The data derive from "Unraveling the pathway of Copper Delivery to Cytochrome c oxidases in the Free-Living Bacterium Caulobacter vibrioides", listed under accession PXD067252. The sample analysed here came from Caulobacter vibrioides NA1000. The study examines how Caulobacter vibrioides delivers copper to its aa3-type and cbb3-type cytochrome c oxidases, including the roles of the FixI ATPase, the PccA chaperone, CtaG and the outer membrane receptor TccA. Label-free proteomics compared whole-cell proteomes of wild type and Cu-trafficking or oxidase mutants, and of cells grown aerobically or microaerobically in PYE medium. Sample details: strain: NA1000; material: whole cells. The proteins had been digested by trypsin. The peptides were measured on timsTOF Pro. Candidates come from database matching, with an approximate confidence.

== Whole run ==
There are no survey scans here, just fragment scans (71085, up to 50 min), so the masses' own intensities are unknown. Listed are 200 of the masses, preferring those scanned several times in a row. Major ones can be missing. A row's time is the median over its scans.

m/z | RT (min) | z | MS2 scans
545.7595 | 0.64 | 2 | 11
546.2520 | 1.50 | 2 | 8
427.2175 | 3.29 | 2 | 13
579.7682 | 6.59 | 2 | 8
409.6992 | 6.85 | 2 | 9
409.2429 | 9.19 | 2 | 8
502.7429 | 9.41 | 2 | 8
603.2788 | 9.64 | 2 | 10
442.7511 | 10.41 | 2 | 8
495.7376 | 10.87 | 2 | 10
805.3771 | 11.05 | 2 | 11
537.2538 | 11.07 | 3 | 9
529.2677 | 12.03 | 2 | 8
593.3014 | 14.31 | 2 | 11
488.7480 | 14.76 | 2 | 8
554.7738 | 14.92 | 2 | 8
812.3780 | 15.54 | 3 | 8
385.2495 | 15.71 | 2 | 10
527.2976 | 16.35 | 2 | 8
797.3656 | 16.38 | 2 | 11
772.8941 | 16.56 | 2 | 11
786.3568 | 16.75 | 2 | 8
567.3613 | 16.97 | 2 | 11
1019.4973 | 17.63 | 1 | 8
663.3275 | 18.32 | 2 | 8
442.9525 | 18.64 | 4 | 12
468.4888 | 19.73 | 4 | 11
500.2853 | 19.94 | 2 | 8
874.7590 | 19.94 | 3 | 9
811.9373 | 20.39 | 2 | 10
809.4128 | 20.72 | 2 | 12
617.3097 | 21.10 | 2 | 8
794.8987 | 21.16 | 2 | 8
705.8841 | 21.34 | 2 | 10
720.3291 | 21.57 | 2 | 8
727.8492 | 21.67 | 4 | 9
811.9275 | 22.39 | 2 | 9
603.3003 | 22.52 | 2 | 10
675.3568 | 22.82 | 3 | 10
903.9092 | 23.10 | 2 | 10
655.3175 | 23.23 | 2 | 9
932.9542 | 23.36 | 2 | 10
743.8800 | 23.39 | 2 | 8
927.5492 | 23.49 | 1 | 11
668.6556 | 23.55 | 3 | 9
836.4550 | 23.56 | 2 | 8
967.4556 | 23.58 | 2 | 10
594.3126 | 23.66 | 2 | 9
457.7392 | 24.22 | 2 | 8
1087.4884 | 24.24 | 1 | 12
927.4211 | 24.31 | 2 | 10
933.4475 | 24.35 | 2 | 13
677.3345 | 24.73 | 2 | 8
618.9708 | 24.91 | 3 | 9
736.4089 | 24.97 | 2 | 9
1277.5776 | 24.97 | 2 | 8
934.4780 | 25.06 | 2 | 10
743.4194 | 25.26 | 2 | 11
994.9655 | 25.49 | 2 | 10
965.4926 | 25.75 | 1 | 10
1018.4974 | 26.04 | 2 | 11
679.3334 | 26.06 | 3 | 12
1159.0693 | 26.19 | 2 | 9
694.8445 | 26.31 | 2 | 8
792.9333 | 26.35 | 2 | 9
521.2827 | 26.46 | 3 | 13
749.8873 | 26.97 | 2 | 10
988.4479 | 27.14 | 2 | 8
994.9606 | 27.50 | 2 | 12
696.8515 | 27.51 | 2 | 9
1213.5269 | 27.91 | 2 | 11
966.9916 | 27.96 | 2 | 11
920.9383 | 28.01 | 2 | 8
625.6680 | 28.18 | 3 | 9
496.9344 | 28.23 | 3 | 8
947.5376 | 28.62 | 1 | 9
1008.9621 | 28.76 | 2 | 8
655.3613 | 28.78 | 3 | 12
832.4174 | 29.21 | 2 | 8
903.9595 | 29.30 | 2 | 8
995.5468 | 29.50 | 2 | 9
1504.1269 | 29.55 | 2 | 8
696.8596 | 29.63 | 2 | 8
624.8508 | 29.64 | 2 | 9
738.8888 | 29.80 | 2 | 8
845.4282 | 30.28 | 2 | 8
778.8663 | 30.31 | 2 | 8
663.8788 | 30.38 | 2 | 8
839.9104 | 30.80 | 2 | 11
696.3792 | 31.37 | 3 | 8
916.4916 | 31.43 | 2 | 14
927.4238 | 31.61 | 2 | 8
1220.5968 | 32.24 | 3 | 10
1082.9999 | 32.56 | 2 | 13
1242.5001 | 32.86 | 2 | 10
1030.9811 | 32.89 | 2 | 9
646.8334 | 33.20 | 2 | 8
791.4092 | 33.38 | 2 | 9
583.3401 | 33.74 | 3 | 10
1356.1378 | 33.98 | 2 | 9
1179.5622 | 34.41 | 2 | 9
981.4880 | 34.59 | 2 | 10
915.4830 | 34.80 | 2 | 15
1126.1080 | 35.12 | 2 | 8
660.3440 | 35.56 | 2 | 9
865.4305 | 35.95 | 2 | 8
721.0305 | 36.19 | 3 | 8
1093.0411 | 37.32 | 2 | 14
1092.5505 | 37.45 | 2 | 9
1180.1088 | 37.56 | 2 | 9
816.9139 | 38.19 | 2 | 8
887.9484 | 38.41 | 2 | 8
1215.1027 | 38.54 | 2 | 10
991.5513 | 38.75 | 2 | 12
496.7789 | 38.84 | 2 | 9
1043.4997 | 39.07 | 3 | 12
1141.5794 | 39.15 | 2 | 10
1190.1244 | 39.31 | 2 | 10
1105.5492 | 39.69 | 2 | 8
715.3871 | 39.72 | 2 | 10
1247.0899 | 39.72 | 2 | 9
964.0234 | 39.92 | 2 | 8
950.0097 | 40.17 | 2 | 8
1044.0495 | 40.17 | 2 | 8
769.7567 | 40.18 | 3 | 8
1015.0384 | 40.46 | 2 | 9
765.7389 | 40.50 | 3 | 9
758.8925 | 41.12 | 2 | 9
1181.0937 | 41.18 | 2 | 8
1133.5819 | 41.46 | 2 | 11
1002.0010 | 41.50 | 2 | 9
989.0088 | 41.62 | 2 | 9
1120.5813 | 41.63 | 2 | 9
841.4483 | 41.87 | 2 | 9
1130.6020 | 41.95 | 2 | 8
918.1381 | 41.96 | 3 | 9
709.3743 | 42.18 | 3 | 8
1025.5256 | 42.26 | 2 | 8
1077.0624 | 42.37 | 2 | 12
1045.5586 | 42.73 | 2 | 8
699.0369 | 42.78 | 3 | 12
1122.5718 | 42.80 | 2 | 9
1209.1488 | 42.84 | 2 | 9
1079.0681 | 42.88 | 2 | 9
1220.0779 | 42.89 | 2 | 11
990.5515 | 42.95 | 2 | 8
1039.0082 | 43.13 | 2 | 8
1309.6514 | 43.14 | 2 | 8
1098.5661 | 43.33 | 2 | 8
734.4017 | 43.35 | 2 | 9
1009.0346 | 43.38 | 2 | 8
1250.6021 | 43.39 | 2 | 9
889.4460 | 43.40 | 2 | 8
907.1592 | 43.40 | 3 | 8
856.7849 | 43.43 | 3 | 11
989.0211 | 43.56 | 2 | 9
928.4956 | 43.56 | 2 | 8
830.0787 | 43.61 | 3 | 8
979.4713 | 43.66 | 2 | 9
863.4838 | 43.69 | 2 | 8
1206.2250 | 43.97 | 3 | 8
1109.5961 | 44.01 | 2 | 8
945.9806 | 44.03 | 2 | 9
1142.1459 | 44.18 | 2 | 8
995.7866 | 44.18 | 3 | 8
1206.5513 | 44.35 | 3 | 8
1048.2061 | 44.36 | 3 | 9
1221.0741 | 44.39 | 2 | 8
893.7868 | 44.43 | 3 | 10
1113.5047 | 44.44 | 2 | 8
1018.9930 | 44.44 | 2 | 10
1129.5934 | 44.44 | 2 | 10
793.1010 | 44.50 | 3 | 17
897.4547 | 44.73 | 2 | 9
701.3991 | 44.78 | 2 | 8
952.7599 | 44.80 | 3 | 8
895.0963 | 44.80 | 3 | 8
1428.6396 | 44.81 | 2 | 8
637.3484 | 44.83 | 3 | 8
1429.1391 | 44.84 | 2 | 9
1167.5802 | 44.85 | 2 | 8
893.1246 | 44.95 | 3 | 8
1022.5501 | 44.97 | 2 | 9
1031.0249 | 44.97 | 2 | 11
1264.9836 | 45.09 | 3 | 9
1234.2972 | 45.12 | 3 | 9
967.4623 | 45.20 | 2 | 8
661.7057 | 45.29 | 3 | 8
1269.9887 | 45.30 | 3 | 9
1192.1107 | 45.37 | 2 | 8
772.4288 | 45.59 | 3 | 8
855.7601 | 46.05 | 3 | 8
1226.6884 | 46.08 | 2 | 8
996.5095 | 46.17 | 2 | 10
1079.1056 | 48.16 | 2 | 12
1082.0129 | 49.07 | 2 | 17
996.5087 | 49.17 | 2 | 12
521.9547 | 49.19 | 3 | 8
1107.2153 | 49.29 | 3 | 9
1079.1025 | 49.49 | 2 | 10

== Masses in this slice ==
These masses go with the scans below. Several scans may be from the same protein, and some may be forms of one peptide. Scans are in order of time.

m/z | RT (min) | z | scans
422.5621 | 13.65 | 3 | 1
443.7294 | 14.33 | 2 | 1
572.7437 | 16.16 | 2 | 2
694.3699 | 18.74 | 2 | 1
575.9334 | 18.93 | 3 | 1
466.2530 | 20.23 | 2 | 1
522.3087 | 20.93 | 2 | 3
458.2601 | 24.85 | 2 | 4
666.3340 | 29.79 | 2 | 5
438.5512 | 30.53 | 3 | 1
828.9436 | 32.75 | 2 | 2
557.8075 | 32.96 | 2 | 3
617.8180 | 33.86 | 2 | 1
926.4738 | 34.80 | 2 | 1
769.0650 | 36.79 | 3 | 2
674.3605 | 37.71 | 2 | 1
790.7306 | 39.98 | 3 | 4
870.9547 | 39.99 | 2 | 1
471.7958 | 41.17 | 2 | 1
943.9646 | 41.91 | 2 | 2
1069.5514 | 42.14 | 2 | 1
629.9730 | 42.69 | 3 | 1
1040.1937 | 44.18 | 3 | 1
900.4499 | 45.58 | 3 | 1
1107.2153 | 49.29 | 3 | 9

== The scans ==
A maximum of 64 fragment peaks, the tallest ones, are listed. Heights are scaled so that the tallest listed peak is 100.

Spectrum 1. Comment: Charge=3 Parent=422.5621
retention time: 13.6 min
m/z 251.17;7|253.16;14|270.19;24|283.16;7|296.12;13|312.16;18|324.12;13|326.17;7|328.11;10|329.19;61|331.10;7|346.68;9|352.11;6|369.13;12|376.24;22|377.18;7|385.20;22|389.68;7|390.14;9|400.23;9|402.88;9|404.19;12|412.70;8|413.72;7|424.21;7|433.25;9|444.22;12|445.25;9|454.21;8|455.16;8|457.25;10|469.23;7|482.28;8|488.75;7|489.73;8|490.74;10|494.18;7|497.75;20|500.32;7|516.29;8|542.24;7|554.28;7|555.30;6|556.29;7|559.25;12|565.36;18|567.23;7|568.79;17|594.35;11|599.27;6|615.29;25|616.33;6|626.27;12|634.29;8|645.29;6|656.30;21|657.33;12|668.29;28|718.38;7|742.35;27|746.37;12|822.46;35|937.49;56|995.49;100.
Annotation: 329.19 is y3 +GPR, 444.22 is y4 +D, 559.25 is y5 +D, 656.30 is y6 +P, 270.19 is b2 +LR, 822.46 is b7, 937.49 is b8 +D, 497.75 is b9(2+) +G, 312.16 is y3-NH3, 489.73 is y9-H2O(2+), 253.16 is b2-NH3, 488.75 is b9-H2O(2+), 328.11 is PDD internal
Peptide call: LRPSRPDDGPR
Certainty: almost certain, 99%
Could also be: nothing close
From: Acetyltransferase, GNAT family (CCNA_02348, A0A0H3CBV0)

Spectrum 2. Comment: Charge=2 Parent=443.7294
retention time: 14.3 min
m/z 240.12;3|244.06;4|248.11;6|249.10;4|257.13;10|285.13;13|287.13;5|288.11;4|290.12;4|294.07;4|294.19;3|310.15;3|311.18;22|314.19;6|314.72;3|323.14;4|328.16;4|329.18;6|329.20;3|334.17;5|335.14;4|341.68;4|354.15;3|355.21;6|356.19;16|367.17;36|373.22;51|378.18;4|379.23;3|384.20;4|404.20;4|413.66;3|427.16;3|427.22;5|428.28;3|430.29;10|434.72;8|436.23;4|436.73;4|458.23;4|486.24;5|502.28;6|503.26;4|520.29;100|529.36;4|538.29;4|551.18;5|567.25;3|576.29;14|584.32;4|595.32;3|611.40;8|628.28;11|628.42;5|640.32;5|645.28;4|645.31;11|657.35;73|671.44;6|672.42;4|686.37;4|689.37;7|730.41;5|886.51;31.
Annotation: 373.22 is y3 +PTR, 520.29 is y4 +F, 657.35 is y5 +H, 329.18 is y5(2+), 367.17 is b3 +TQH, 355.21 is y3-H2O, 356.19 is y3-NH3, 502.28 is y4-H2O, 503.26 is y4-NH3, 640.32 is y5-NH3, 384.20 is y6-H2O(2+), 434.72 is p-H2O(2+), 285.13 is HF internal
Peptide call: TQHFPTR
Certainty: more likely than not, 75%
Could also be: nothing close
From: Aspartate/glutamate leucyltransferase (bpt, B8GVD8), if the peptide is right

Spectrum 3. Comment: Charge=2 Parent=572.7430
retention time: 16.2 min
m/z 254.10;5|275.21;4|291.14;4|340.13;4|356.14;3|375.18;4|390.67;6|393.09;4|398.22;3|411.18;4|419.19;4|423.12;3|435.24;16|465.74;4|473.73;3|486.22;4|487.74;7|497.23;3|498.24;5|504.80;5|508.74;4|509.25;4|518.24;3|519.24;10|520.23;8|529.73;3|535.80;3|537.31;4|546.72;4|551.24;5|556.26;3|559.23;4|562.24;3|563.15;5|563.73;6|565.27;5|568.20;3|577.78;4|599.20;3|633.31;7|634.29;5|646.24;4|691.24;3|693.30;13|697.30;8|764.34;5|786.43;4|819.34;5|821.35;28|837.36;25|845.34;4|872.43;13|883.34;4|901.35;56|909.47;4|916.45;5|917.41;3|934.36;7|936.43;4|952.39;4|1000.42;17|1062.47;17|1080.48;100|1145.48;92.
Annotation: 275.21 is y2 +KK, 435.24 is y3 +C(+57.02), 697.30 is y5 +M(+15.99)D, 901.35 is y7 +GM(+15.99), 1000.42 is y8 +V, 837.36 is y7-CH4SO, 883.34 is y7-H2O, 936.43 is y8-CH4SO, 563.73 is p-H2O(2+)
Peptide call: SGVGM(+15.99)M(+15.99)DC(+57.02)KK
Certainty: almost certain, 99%
Could also be: nothing close
From: Elongation factor Ts (tsf, B8GWS2)

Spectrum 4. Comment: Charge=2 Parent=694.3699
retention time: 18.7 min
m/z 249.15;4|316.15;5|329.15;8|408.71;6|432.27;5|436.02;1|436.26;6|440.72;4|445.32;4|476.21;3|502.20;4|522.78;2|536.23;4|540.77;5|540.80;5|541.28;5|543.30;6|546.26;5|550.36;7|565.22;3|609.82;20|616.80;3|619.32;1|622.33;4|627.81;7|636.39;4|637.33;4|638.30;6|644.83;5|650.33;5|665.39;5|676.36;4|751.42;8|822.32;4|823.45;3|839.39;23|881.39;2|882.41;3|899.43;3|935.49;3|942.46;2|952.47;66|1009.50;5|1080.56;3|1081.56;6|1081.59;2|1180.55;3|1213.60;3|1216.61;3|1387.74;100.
Annotation: 637.33 is y5, 839.39 is y7 +SD, 952.47 is y8 +I, 1080.56 is y9 +K, 540.80 is y9(2+), 644.83 is y11(2+) +AH, 436.26 is b4, 636.39 is b6 +IS, 751.42 is b7 +D, 1213.60 is b11, 619.32 is y5-H2O
Peptide call: VAHKISDAVYER
Certainty: almost certain, 99%
Could also be: nothing close
From: Tol-Pal system protein TolB (tolB, Q9A3H4)

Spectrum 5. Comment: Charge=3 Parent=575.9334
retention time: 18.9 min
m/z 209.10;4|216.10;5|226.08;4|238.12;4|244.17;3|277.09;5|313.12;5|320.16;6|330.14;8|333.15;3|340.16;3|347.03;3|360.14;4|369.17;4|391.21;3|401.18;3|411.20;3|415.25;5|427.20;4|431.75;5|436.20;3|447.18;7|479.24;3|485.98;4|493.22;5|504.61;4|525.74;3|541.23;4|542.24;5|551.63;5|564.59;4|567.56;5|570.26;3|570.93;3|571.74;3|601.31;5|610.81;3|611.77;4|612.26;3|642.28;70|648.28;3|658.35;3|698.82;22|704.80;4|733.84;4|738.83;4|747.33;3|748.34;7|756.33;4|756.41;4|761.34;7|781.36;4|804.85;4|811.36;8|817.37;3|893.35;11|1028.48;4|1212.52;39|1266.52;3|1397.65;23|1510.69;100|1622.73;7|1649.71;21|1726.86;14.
Annotation: 436.20 is y3 +TC(+57.02)R, 893.35 is y7, 447.18 is y7(2+), 1212.52 is y9 +YR, 642.28 is y10(2+) +A, 698.82 is y11(2+) +I, 1510.69 is y12 +N, 216.10 is b2 +SQ, 330.14 is b3 +N, 747.33 is y12-NH3(2+), 811.36 is y13-NH3(2+), 313.12 is b3-NH3, 570.26 is p-NH3(3+), 391.21 is AYR internal
Peptide call: SQNIAYRPAC(+57.02)ETC(+57.02)R
Certainty: highly likely, 90%
Could also be: nothing close
From: Aspartate/glutamate leucyltransferase (bpt, B8GVD8)

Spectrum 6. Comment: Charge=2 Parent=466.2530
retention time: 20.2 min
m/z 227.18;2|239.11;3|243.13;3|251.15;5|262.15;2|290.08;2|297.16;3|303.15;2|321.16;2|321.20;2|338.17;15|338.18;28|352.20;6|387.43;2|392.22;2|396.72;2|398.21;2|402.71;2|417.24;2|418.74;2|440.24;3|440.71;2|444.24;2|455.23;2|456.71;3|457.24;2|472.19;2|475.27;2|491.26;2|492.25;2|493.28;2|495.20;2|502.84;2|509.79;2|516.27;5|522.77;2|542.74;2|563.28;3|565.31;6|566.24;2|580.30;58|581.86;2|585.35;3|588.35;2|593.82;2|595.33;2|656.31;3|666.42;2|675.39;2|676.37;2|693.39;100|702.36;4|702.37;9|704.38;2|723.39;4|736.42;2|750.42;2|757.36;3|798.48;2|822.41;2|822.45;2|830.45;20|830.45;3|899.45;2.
Annotation: 338.18 is y2 +YR, 580.30 is y4 +IE, 693.39 is y5 +L, 830.45 is y6 +H, 239.11 is b2 +TH, 352.20 is b3 +L, 321.16 is y2-NH3, 563.28 is y4-NH3, 675.39 is y5-H2O, 676.37 is y5-NH3, 457.24 is p-H2O(2+), 227.18 is LI internal, 243.13 is IE internal, 251.15 is HL internal
Peptide call: THLIEYR
Certainty: highly likely, 95%
Could also be: nothing close
From: Aspartate/glutamate leucyltransferase (bpt, B8GVD8)

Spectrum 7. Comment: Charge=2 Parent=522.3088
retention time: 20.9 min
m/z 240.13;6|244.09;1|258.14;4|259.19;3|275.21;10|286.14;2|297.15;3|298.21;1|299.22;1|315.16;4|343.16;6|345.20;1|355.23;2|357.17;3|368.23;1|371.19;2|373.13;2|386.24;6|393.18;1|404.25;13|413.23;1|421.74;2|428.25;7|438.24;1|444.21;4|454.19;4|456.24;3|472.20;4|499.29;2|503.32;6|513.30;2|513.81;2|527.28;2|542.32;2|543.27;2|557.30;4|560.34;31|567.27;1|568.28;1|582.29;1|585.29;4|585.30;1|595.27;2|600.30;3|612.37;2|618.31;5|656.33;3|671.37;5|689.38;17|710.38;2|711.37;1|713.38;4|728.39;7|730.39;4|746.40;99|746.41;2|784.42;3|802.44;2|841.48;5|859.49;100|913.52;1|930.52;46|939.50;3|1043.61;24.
Annotation: 275.21 is y2 +KK, 404.25 is y3 +E, 503.32 is y4 +V, 560.34 is y5 +G, 689.38 is y6 +E, 345.20 is y6(2+), 746.41 is y7 +G, 859.49 is y8 +L, 930.52 is y9 +A, 298.21 is b3 +LAL, 355.23 is b4 +G, 386.24 is y3-H2O, 542.32 is y5-H2O, 671.37 is y6-H2O, 728.39 is y7-H2O, 841.48 is y8-H2O, 421.74 is y8-NH3(2+), 513.30 is p-H2O(2+), 1043.61 is p, 240.13 is EK-H2O internal, 244.09 is GEG internal, 258.14 is EK internal, 343.16 is GEGV internal, 357.17 is LGEG internal, 513.81 is p-H2O(2+) M+1
Peptide call: LALGEGVEKK
Certainty: almost certain, 99%
Could also be: nothing close
From: Elongation factor Ts (tsf, B8GWS2)

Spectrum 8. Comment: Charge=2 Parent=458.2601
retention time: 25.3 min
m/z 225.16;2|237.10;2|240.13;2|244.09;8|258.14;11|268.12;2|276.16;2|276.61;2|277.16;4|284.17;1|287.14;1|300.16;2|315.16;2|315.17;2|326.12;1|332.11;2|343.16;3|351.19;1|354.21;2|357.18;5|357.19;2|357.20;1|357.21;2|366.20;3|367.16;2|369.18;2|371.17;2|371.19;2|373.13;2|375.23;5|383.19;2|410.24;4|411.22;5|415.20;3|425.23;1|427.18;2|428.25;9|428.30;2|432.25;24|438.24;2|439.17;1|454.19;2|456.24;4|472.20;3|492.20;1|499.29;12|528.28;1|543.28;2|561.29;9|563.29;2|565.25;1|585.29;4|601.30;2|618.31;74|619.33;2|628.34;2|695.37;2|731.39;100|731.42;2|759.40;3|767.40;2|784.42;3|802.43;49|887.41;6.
Compared with scan 7, this peptide measures about 128.10 Da lighter. Shifted by that mass: scan 7's y3 to 276.16 (y2 here), y4 to 375.23 (y3 here), y5 to 432.25 (y4 here), y6 to 561.29 (y5 here), y7 to 618.31 (y6 here).
Annotation: 276.16 is y2 +EK, 375.23 is y3 +V, 432.25 is y4 +G, 561.29 is y5 +E, 618.31 is y6 +G, 731.39 is y7 +L, 366.20 is y7(2+), 802.43 is y8 +A, 357.21 is y3-H2O, 543.28 is y5-H2O, 357.20 is y7-H2O(2+), 784.42 is y8-H2O, 244.09 is GEG internal, 343.16 is GEGV internal, 357.18 is LGEG internal
Peptide call: LALGEGVEK
Certainty: almost certain, 99%
Could also be: nothing close
From: Elongation factor Ts (tsf, B8GWS2)

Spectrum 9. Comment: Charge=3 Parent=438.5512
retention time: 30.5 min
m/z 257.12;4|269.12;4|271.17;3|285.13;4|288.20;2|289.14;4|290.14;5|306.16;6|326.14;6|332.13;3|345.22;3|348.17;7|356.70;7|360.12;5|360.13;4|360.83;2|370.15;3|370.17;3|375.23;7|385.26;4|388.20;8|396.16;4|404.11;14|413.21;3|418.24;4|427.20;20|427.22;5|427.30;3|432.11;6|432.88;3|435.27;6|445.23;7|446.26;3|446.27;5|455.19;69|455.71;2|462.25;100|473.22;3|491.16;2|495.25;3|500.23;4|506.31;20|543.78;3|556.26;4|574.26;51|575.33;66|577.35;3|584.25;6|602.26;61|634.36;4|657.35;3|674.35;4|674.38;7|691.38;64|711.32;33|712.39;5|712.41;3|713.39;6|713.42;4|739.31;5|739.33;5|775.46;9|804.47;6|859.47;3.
Annotation: 306.16 is y2 +MR, 462.25 is y4 +GV, 575.33 is y5 +I, 712.39 is y6 +H, 356.70 is y6(2+), 859.47 is y7 +F, 269.12 is b3 +QT(-18.01)G, 326.14 is b4 +G, 455.19 is b5 +E, 602.26 is b6 +F, 739.31 is b7 +H, 370.17 is b7(2+), 289.14 is y2-NH3, 388.20 is y3-NH3, 445.23 is y4-NH3, 584.25 is b6-H2O, 574.26 is a6, 432.88 is p-NH3(3+), 285.13 is FH internal
Peptide call: QT(-18.01)GGEFHIGVMR
Certainty: about even, 45%
Could also be: QTGGE(-18.01)FHIGVMR - about even, 40%
Positional isomers that this scan does not fully resolve.
From: Tol-Pal system protein TolB (tolB, Q9A3H4)

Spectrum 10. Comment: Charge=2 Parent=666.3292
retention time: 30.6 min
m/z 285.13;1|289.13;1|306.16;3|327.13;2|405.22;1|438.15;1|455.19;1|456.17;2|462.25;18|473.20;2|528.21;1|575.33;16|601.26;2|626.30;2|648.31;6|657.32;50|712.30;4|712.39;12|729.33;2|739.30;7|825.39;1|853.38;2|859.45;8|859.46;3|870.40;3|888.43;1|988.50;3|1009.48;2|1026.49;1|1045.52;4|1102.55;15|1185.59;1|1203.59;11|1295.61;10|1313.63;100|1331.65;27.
Annotation: 306.16 is y2 +MR, 405.22 is y3 +V, 462.25 is y4 +G, 575.33 is y5 +I, 712.39 is y6 +H, 859.46 is y7 +F, 988.50 is y8 +E, 1045.52 is y9 +G, 1102.55 is y10 +G, 1203.59 is y11 +T, 473.20 is b5, 870.40 is b8 +FHI, 1026.49 is b10 +GV, 289.13 is y2-NH3, 1185.59 is y11-H2O, 327.13 is b4-NH3, 455.19 is b5-H2O, 456.17 is b5-NH3, 853.38 is b8-NH3, 1009.48 is b10-NH3, 657.32 is p-H2O(2+), 1331.65 is p, 285.13 is FH internal
Peptide call: QTGGEFHIGVMR
Certainty: almost certain, 99%
Could also be: nothing close
From: Tol-Pal system protein TolB (tolB, Q9A3H4)

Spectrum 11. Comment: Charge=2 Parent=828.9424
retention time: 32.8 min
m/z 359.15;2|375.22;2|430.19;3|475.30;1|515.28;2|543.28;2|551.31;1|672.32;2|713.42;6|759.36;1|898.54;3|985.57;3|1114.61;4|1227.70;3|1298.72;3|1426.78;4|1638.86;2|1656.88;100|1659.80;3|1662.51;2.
Annotation: 375.22 is y3 +VEK, 713.42 is y7, 898.54 is y9 +GK, 985.57 is y10 +S, 1114.61 is y11 +E, 1227.70 is y12 +L, 1298.72 is y13 +A, 1426.78 is y14 +Q, 359.15 is b3 +TEQ, 430.19 is b4 +A, 543.28 is b5 +L, 672.32 is b6 +E, 759.36 is b7 +S, 515.28 is a5, 1656.88 is p
Peptide call: TEQALESGKPAAVVEK
Certainty: almost certain, 99%
Could also be: nothing close
From: Elongation factor Ts (tsf, B8GWS2)

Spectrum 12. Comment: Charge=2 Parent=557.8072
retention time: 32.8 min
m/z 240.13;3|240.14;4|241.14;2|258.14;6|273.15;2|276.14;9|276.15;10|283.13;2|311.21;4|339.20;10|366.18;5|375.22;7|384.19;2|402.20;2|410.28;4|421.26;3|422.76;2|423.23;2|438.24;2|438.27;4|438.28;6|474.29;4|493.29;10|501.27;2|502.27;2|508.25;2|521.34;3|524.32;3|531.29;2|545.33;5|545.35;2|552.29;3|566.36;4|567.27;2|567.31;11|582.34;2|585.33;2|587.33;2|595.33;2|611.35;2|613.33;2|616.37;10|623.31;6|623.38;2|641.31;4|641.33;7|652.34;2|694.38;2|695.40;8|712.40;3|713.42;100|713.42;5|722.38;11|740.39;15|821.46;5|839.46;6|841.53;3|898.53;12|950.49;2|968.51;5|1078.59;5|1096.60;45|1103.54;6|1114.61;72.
Against scan 11, this peptide measures about 542.27 Da lighter. The peaks in common include scan 11's y3, y7 and y9.
Annotation: 276.15 is y2 +EK, 375.22 is y3 +V, 474.29 is y4 +V, 545.33 is y5 +A, 616.37 is y6 +A, 713.42 is y7 +P, 841.53 is y8 +K, 421.26 is y8(2+), 898.53 is y9 +G, 493.29 is y10(2+) +S, 402.20 is b4, 641.33 is b7 +PAA, 740.39 is b8 +V, 839.46 is b9 +V, 968.51 is b10 +E, 258.14 is y2-H2O, 695.40 is y7-H2O, 384.19 is b4-H2O, 552.29 is b6-H2O, 623.31 is b7-H2O, 722.38 is b8-H2O, 821.46 is b9-H2O, 950.49 is b10-H2O, 613.33 is a7, 712.40 is a8, 1114.61 is p, 240.14 is PAA internal, 273.15 is SGK internal, 567.31 is PAAVVE internal
Peptide call: ESGKPAAVVEK
Certainty: almost certain, 99%
Could also be: nothing close
From: Elongation factor Ts (tsf, B8GWS2)

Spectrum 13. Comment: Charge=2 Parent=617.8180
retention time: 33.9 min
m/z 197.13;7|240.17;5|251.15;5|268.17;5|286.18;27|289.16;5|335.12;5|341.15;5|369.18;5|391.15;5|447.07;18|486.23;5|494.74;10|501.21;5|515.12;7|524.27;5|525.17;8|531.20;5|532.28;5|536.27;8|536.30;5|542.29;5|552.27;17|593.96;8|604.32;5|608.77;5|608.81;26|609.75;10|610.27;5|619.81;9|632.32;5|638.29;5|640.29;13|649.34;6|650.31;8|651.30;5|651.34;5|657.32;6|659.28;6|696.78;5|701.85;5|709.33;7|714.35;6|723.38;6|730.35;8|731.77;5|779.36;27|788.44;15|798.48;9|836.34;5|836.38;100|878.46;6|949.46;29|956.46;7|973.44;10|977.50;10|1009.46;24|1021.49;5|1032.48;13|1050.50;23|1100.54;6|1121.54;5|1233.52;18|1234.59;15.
Annotation: 536.27 is y4, 650.31 is y5 +N, 779.36 is y6 +E, 836.38 is y7 +G, 949.46 is y8 +I, 1050.50 is y9 +T, 1121.54 is y10 +A, 286.18 is b3 +IAT, 1032.48 is y9-H2O, 552.27 is y10-H2O(2+), 268.17 is b3-H2O, 608.81 is p-H2O(2+)
Peptide call: IATIGENMMVR
Certainty: almost certain, 99%
Could also be: nothing close
From: Elongation factor Ts (tsf, B8GWS2)

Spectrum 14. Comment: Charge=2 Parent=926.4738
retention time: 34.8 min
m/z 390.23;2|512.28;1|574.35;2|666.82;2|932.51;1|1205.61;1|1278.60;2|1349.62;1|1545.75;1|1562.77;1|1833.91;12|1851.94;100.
Annotation: 390.23 is y4, 574.35 is y6 +AI, 932.51 is y10, 512.28 is b6, 1278.60 is b14, 1349.62 is b15 +A, 1545.75 is b17-H2O, 1851.94 is p
Peptide call: QIAGAALGTDGSVDAITAAK and a sodium ion in place of a proton (+21.982 Da), position not fixed by the fragments
Certainty: about even, 40%
Could also be: nothing close
From: Elongation factor Ts (tsf, B8GWS2), if the peptide is right

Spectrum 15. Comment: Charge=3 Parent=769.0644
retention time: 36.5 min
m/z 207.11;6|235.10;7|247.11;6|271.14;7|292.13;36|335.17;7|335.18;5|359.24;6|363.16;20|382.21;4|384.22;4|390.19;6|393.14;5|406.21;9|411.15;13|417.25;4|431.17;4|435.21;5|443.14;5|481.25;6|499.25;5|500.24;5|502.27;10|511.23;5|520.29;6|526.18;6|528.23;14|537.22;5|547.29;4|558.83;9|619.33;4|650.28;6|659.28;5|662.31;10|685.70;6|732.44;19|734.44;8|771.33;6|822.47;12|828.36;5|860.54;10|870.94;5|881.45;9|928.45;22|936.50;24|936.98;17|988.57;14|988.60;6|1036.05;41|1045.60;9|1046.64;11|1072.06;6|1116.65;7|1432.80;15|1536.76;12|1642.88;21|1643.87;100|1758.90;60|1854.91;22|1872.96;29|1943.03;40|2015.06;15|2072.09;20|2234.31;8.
Annotation: 359.24 is y3 +LAR, 732.44 is y6 +PYI, 860.54 is y7 +K, 988.60 is y9 +GA, 1045.60 is y10 +G, 1116.65 is y11 +A, 558.83 is y11(2+), 1643.87 is y16, 1758.90 is y17 +D, 936.50 is y18(2+) +L, 1943.03 is y19 +A, 1036.05 is y21(2+) +GA, 235.10 is b2 +YA, 292.13 is b3 +G, 363.16 is b4 +A, 547.29 is b6 +AL, 662.31 is b7 +D, 870.94 is y17-H2O(2+), 207.11 is a2, 271.14 is AGAA internal, 443.14 is DPDD internal, 528.23 is PDDTV internal
Peptide call: YAGAALDPDDTVAGGAKPYILAR
Certainty: almost certain, 99%
Could also be: nothing close
From: 3-keto-alpha-glucoside-1,2-lyase/3-keto-2-hydroxy-glucal hydratase domain-containing protein (CCNA_01705, A0A0H3C779)

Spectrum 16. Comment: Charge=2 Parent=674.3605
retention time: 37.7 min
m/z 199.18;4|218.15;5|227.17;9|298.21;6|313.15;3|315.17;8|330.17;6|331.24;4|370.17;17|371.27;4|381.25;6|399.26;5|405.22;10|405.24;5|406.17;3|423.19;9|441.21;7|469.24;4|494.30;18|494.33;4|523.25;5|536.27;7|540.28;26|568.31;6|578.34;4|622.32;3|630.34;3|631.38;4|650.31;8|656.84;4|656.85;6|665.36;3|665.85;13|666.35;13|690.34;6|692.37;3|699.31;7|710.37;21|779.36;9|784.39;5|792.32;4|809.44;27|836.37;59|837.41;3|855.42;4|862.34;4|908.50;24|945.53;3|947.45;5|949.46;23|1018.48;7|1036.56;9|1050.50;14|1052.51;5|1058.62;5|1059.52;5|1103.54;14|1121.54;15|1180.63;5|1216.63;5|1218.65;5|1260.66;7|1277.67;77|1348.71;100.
Compared with scan 13, this peptide measures about 113.09 Da heavier. Shared peaks include scan 13's y4, y5, y6, y7, y8, y9 and y10. Moved by the same mass: scan 13's b3 to 399.26 (b4 here).
Annotation: 405.22 is y3 +MVR, 536.27 is y4 +M, 650.31 is y5 +N, 779.36 is y6 +E, 836.37 is y7 +G, 949.46 is y8 +I, 1050.50 is y9 +T, 1121.54 is y10 +A, 227.17 is b2 +LI, 298.21 is b3 +A, 399.26 is b4 +T, 1103.54 is y10-H2O, 1216.63 is y11-H2O, 381.25 is b4-H2O, 494.33 is b5-H2O, 199.18 is a2, 371.27 is a4, 665.36 is p-H2O(2+), 665.85 is p-NH3(2+), 666.35 is p-NH3(2+) M+1
Peptide call: LIATIGENMMVR
Certainty: almost certain, 99%
Could also be: nothing close
From: Elongation factor Ts (tsf, B8GWS2)

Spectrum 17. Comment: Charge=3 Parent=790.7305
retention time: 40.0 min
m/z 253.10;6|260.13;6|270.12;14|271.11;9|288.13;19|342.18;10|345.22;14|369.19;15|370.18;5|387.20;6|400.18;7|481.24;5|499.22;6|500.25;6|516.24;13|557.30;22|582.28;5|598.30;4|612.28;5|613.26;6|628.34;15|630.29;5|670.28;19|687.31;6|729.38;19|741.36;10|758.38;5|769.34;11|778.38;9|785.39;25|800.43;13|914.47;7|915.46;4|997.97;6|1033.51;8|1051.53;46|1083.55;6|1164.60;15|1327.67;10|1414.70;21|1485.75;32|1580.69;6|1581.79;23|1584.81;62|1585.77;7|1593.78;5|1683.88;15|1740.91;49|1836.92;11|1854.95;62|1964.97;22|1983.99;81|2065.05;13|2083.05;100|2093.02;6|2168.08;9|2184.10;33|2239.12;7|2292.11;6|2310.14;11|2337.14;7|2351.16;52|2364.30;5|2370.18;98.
Annotation: 345.22 is y3 +LGR, 557.30 is y5 +PD, 628.34 is y6 +A, 729.38 is y7 +T, 800.43 is y8 +A, 914.47 is y9 +N, 1051.53 is y10 +H, 1164.60 is y11 +I, 1327.67 is y12 +Y, 1414.70 is y13 +S, 1485.75 is y14 +A, 1584.81 is y15 +V, 1683.88 is y16 +V, 1740.91 is y17 +G, 1854.95 is y18 +N, 1983.99 is y19 +E, 2083.05 is y20 +V, 2184.10 is y21 +T, 288.13 is b2 +WT, 387.20 is b3 +V, 516.24 is b4 +E, 630.29 is b5 +N, 687.31 is b6 +G, 1033.51 is y10-H2O, 1836.92 is y18-H2O, 2065.05 is y20-H2O, 1083.55 is y21-H2O(2+), 270.12 is b2-H2O, 369.19 is b3-H2O, 612.28 is b5-H2O, 613.26 is b5-NH3, 670.28 is b6-NH3, 769.34 is b7-NH3, 260.13 is a2, 2370.18 is p, 400.18 is VENG internal
Peptide call: WTVENGVVASYIHNATAPDLGR
Certainty: almost certain, 99%
Could also be: nothing close
From: Elongation factor Ts (tsf, B8GWS2)

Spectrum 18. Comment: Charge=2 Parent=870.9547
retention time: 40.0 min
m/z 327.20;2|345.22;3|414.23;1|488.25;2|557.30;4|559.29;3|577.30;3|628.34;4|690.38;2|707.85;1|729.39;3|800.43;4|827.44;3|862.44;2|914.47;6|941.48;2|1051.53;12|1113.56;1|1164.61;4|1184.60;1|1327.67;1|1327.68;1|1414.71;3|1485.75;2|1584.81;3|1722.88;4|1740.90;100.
Compared with scan 17, this peptide measures about 629.27 Da lighter. The peaks in common include scan 17's y8, y9, y10, y11, y12, y13, y14 and y15.
Annotation: 345.22 is y3 +LGR, 557.30 is y5 +PD, 628.34 is y6 +A, 729.39 is y7 +T, 800.43 is y8 +A, 914.47 is y9 +N, 1051.53 is y10 +H, 1164.61 is y11 +I, 1327.67 is y12 +Y, 1414.71 is y13 +S, 707.85 is y13(2+), 1485.75 is y14 +A, 1584.81 is y15 +V, 327.20 is b4, 414.23 is b5 +S, 577.30 is b6 +Y, 690.38 is b7 +I, 827.44 is b8 +H, 941.48 is b9 +N, 1113.56 is b11 +AT, 1184.60 is b12 +A, 559.29 is b6-H2O, 862.44 is p-NH3(2+), 1740.90 is p
Peptide call: GVVASYIHNATAPDLGR
Certainty: almost certain, 99%
Could also be: nothing close
From: Elongation factor Ts (tsf, B8GWS2)

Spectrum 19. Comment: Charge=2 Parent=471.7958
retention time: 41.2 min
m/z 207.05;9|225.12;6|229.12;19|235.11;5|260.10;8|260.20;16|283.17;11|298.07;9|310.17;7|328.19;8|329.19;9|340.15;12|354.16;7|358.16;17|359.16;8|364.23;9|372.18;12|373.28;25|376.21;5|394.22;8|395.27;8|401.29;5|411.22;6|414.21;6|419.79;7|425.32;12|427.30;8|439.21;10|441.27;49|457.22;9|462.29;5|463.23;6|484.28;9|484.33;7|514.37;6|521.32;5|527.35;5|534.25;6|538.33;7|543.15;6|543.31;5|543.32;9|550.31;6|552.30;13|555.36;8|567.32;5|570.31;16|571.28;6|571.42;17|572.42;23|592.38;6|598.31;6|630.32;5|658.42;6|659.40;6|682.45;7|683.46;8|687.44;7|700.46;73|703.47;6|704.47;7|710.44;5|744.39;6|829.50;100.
Annotation: 260.20 is y2 +LK, 373.28 is y3 +L, 571.42 is y5 +VV, 700.46 is y6 +E, 829.50 is y7 +E, 372.18 is b3 +LEE, 570.31 is b5 +VV, 682.45 is y6-H2O, 225.12 is b2-H2O, 354.16 is b3-H2O, 552.30 is b5-H2O, 328.19 is EVV internal, 340.15 is EEV-H2O internal, 358.16 is EEV internal, 441.27 is EVVL internal
Peptide call: LEEVVLLK
Certainty: almost certain, 98%
Could also be: nothing close
From: Elongation factor Ts (tsf, B8GWS2)

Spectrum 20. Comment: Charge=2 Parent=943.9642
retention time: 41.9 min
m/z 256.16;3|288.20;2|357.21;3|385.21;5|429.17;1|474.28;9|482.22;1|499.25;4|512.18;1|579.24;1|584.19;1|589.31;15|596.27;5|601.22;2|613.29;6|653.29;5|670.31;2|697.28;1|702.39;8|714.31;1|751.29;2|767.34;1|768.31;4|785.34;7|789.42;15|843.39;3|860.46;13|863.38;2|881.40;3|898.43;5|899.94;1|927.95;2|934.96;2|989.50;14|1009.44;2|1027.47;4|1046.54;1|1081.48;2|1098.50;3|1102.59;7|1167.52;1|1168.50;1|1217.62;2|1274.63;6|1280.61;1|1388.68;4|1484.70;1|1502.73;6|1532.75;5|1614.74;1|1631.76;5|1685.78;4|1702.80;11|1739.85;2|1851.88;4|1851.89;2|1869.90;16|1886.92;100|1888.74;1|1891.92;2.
Annotation: 288.20 is y2 +LR, 474.28 is y3 +W, 589.31 is y4 +D, 702.39 is y5 +I, 789.42 is y6 +S, 860.46 is y7 +A, 989.50 is y8 +E, 1102.59 is y9 +I, 1217.62 is y10 +D, 1274.63 is y11 +G, 1388.68 is y12 +N, 1502.73 is y13 +N, 1631.76 is y14 +E, 1702.80 is y15 +A, 256.16 is b3 +ALA, 385.21 is b4 +E, 499.25 is b5 +N, 613.29 is b6 +N, 670.31 is b7 +G, 785.34 is b8 +D, 898.43 is b9 +I, 1027.47 is b10 +E, 1098.50 is b11 +A, 1484.70 is y13-H2O, 1614.74 is y14-NH3, 1685.78 is y15-NH3, 843.39 is y15-NH3(2+), 899.94 is y16-NH3(2+), 482.22 is b5-NH3, 596.27 is b6-NH3, 653.29 is b7-NH3, 767.34 is b8-H2O, 768.31 is b8-NH3, 881.40 is b9-NH3, 1081.48 is b11-NH3, 1167.52 is b12-H2O, 1168.50 is b12-NH3, 1280.61 is b13-H2O, 357.21 is a4, 934.96 is p-H2O(2+), 1886.92 is p, 429.17 is AENN internal
Peptide call: ALAENNGDIEASIDWLR
Certainty: almost certain, 99%
Could also be: nothing close
From: Elongation factor Ts (tsf, B8GWS2)

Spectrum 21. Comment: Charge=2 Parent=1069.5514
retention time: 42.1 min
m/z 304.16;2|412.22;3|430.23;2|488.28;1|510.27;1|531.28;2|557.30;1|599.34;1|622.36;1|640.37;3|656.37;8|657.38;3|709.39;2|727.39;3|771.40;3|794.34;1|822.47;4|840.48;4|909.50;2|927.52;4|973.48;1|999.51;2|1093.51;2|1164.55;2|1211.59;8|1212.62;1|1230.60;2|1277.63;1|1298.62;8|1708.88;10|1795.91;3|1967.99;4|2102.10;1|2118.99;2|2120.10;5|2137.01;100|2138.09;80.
Annotation: 304.16 is y2 +ER, 488.28 is y4 +AI, 656.37 is y6 +PA, 771.40 is y7 +D, 999.51 is y9 +DL, 1211.59 is y11 +PD, 1298.62 is y12 +S, 1708.88 is y16, 1795.91 is y17 +S, 1967.99 is y19 +AT, 430.23 is b5, 640.37 is b7 +PL, 727.39 is b8 +S, 840.48 is b9 +L, 927.52 is b10 +S, 412.22 is b5-H2O, 622.36 is b7-H2O, 709.39 is b8-H2O, 822.47 is b9-H2O, 909.50 is b10-H2O, 2138.09 is p
Peptide call: VAATSPLSLSPDDLDPAAIER
Certainty: almost certain, 99%
Could also be: nothing close
From: Elongation factor Ts (tsf, B8GWS2)

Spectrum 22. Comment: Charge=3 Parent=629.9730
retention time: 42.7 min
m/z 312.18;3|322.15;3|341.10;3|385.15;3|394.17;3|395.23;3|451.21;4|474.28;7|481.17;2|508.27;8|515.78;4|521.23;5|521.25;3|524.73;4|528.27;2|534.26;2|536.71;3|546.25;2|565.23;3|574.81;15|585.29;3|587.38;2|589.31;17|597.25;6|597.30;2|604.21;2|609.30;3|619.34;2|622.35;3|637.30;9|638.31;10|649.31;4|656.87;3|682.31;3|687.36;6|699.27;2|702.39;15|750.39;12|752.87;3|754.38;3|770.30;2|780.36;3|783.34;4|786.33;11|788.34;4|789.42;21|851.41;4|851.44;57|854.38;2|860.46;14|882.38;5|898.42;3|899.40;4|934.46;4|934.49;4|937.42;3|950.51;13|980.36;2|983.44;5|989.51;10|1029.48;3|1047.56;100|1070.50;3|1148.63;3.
Against scan 20, this peptide measures about 0.98 Da heavier. Recurring here: scan 20's y3, y4, y5, y6, y7 and y8. Shifted by that mass: scan 20's b8 to 786.33, b9 to 899.40.
Annotation: 474.28 is y3 +WLR, 589.31 is y4 +D, 702.39 is y5 +I, 789.42 is y6 +S, 860.46 is y7 +A, 989.51 is y8 +E, 609.30 is y10(2+) +DI, 786.33 is b8, 899.40 is b9 +I, 597.25 is b6-NH3, 882.38 is b9-NH3
Peptide call: ALAENN(+0.98)GDIEASIDWLR
Certainty: highly likely, 85%
Could also be: ALAEN(+0.98)NGDIEASIDWLR - less likely, 10%
Positional isomers that this scan does not fully resolve.
From: Elongation factor Ts (tsf, B8GWS2)

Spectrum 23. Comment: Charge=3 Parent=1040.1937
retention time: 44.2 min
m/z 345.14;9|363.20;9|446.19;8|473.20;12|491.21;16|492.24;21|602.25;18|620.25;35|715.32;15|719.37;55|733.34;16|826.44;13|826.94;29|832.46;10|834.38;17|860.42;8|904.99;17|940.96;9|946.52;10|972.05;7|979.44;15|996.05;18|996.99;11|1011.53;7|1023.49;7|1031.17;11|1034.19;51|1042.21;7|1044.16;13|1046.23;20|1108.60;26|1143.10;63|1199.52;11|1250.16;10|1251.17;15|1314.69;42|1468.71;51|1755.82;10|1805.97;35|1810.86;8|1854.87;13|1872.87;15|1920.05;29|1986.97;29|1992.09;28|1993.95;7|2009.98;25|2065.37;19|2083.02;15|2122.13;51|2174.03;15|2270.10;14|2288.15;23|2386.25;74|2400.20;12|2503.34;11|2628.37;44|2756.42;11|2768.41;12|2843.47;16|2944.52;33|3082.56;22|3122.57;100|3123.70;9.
Annotation: 363.20 is y3 +TSR, 492.24 is y4 +E, 719.37 is y6 +NL, 832.46 is y7 +L, 1108.60 is y9 +YL, 1920.05 is y17, 996.05 is y18(2+) +A, 2122.13 is y19 +M, 1143.10 is y20(2+) +Y, 2386.25 is y21 +T, 1250.16 is y22(2+) +L, 2628.37 is y23 +E, 1314.69 is y23(2+), 2843.47 is y25 +SQ, 2944.52 is y26 +T, 491.21 is b5, 620.25 is b6 +E, 733.34 is b7 +L, 834.38 is b8 +T, 1199.52 is b11 +YMA, 1468.71 is b13 +LR, 1810.86 is b17, 2174.03 is b20 +SIY, 2400.20 is b22 +LL, 345.14 is b4-H2O, 473.20 is b5-H2O, 602.25 is b6-H2O, 715.32 is b7-H2O, 979.44 is b9-H2O, 1993.95 is b19-NH3, 996.99 is b19-H2O(2+), 2270.10 is b21-NH3, 1034.19 is p-H2O(3+), 446.19 is TSQE internal
Peptide call: SSTSQELTYMALRPTGSSIYLLNLETSR
Certainty: almost certain, 99%
Could also be: nothing close
From: Tol-Pal system protein TolB (tolB, Q9A3H4)

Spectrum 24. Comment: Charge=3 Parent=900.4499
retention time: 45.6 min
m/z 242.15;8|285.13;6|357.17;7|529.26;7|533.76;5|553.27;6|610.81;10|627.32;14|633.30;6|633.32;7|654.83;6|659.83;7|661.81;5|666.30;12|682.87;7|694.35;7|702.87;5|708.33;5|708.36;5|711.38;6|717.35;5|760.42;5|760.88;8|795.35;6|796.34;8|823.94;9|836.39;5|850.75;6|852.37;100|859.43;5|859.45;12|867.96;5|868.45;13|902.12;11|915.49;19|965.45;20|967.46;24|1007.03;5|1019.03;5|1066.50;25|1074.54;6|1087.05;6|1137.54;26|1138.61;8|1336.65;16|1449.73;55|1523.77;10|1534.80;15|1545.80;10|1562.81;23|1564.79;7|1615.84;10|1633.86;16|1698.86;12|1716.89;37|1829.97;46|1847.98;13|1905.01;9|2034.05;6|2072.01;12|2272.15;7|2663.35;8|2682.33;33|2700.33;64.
Annotation: 666.30 is y5, 795.35 is y6 +E, 852.37 is y7 +G, 965.45 is y8 +I, 1066.50 is y9 +T, 533.76 is y9(2+), 1137.54 is y10 +A, 2072.01 is y18, 2272.15 is y20 +TV, 242.15 is b3 +LAG, 529.26 is b6 +GET, 1336.65 is b13, 1449.73 is b14 +L, 1562.81 is b15 +I, 1633.86 is b16 +A, 867.96 is b17(2+) +T, 1847.98 is b18 +I, 1905.01 is b19 +G, 2034.05 is b20 +E, 1074.54 is b21(2+) +N, 659.83 is b13-H2O(2+), 1545.80 is b15-NH3, 1615.84 is b16-H2O, 1716.89 is b17-H2O, 859.45 is b17-NH3(2+), 1829.97 is b18-H2O, 915.49 is b18-H2O(2+)
Peptide call: LAGGETVQDHLTNLIATIGENMM(+15.99)VR
Certainty: about even, 50%
Could also be: LAGGETVQDHLTNLIATIGENM(+15.99)MVR - about even, 45%
Positional isomers that this scan does not fully resolve.
From: Elongation factor Ts (tsf, B8GWS2)

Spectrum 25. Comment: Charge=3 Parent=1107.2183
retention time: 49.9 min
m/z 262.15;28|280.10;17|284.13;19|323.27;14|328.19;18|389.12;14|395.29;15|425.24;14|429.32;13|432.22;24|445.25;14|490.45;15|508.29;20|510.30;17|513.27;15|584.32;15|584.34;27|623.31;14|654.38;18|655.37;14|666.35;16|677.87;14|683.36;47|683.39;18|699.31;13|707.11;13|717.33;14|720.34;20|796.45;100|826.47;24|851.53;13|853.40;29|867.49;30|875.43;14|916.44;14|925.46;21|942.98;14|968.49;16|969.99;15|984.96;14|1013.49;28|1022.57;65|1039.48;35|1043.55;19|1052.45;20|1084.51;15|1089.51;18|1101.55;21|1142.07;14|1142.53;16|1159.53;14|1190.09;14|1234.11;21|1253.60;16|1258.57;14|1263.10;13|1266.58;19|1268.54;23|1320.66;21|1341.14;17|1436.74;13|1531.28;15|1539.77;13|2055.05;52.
Annotation: 262.15 is y2 +SR, 508.29 is y4 +FV, 623.31 is y5 +D, 853.40 is y7 +ET, 1266.58 is y11, 513.27 is b6, 683.36 is b8 +VA, 796.45 is b9 +I, 867.49 is b10 +A, 1253.60 is y25-H2O(2+), 655.37 is a8, 1101.55 is p-NH3(3+), 328.19 is VEV internal
Peptide call: AAAEGLVAIATAEQGAGETATAVEVNAETDFVSR
Certainty: highly likely, 90%
Could also be: nothing close
From: Elongation factor Ts (tsf, B8GWS2)

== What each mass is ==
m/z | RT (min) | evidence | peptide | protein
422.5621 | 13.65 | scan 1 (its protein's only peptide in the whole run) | LRPSRPDDGPR | Acetyltransferase, GNAT family (A0A0H3CBV0) (rests on one peptide)
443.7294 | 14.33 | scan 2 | TQHFPTR (uncertain) | bpt, if the peptide is right
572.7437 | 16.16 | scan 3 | SGVGM(+15.99)M(+15.99)DC(+57.02)KK | tsf
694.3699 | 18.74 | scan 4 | VAHKISDAVYER | tolB
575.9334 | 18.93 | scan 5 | SQNIAYRPAC(+57.02)ETC(+57.02)R | bpt
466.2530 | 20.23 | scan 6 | THLIEYR | bpt
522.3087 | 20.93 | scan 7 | LALGEGVEKK | tsf
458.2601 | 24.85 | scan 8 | LALGEGVEK | tsf
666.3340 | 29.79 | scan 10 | QTGGEFHIGVMR | tolB
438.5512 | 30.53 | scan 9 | QT(-18.01)GGEFHIGVMR (site uncertain) | tolB
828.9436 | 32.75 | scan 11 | TEQALESGKPAAVVEK | tsf
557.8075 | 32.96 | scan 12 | ESGKPAAVVEK | tsf
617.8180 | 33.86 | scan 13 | IATIGENMMVR | tsf
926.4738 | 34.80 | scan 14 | QIAGAALGTDGSVDAITAAK plus a sodium ion in place of a proton (+21.982 Da), site not determined (only a guess) | tsf, if the peptide is right
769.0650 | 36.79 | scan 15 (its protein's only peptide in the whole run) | YAGAALDPDDTVAGGAKPYILAR | 3-keto-alpha-glucoside-1,2-lyase/3-keto-2-hydroxy-glucal hydratase domain-containing protein (A0A0H3C779) (rests on one peptide)
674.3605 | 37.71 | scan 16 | LIATIGENMMVR | tsf
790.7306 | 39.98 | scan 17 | WTVENGVVASYIHNATAPDLGR | tsf
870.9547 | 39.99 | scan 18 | GVVASYIHNATAPDLGR | tsf
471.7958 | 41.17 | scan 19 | LEEVVLLK | tsf
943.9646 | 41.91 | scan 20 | ALAENNGDIEASIDWLR | tsf
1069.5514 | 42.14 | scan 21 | VAATSPLSLSPDDLDPAAIER | tsf
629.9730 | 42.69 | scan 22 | ALAENN(+0.98)GDIEASIDWLR (site uncertain) | tsf
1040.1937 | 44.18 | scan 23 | SSTSQELTYMALRPTGSSIYLLNLETSR | tolB
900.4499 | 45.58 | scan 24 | LAGGETVQDHLTNLIATIGENMM(+15.99)VR (site uncertain) | tsf
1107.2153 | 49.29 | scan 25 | AAAEGLVAIATAEQGAGETATAVEVNAETDFVSR | tsf

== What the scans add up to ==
- Scans 3, 7, 8, 11, 12, 13, 16, 17, 18, 19, 20, 21, 22, 24 and 25: 14 peptides of Elongation factor Ts (tsf, B8GWS2). These scans cover residues 16-42, 56-89, 119-143, 148-169, 196-216, 222-237, 247-254 and 288-297 of its 312 residues. Scan 14 may belong here too.
- Scans 4, 9, 10 and 23: 3 peptides of Tol-Pal system protein TolB (tolB, Q9A3H4). These scans cover residues 144-155, 209-236 and 352-363 of its 432 residues.
- Scans 5 and 6: 2 peptides of Aspartate/glutamate leucyltransferase (bpt, B8GVD8). These scans cover residues 55-68 and 145-151 of its 279 residues. Scan 2 may belong here too.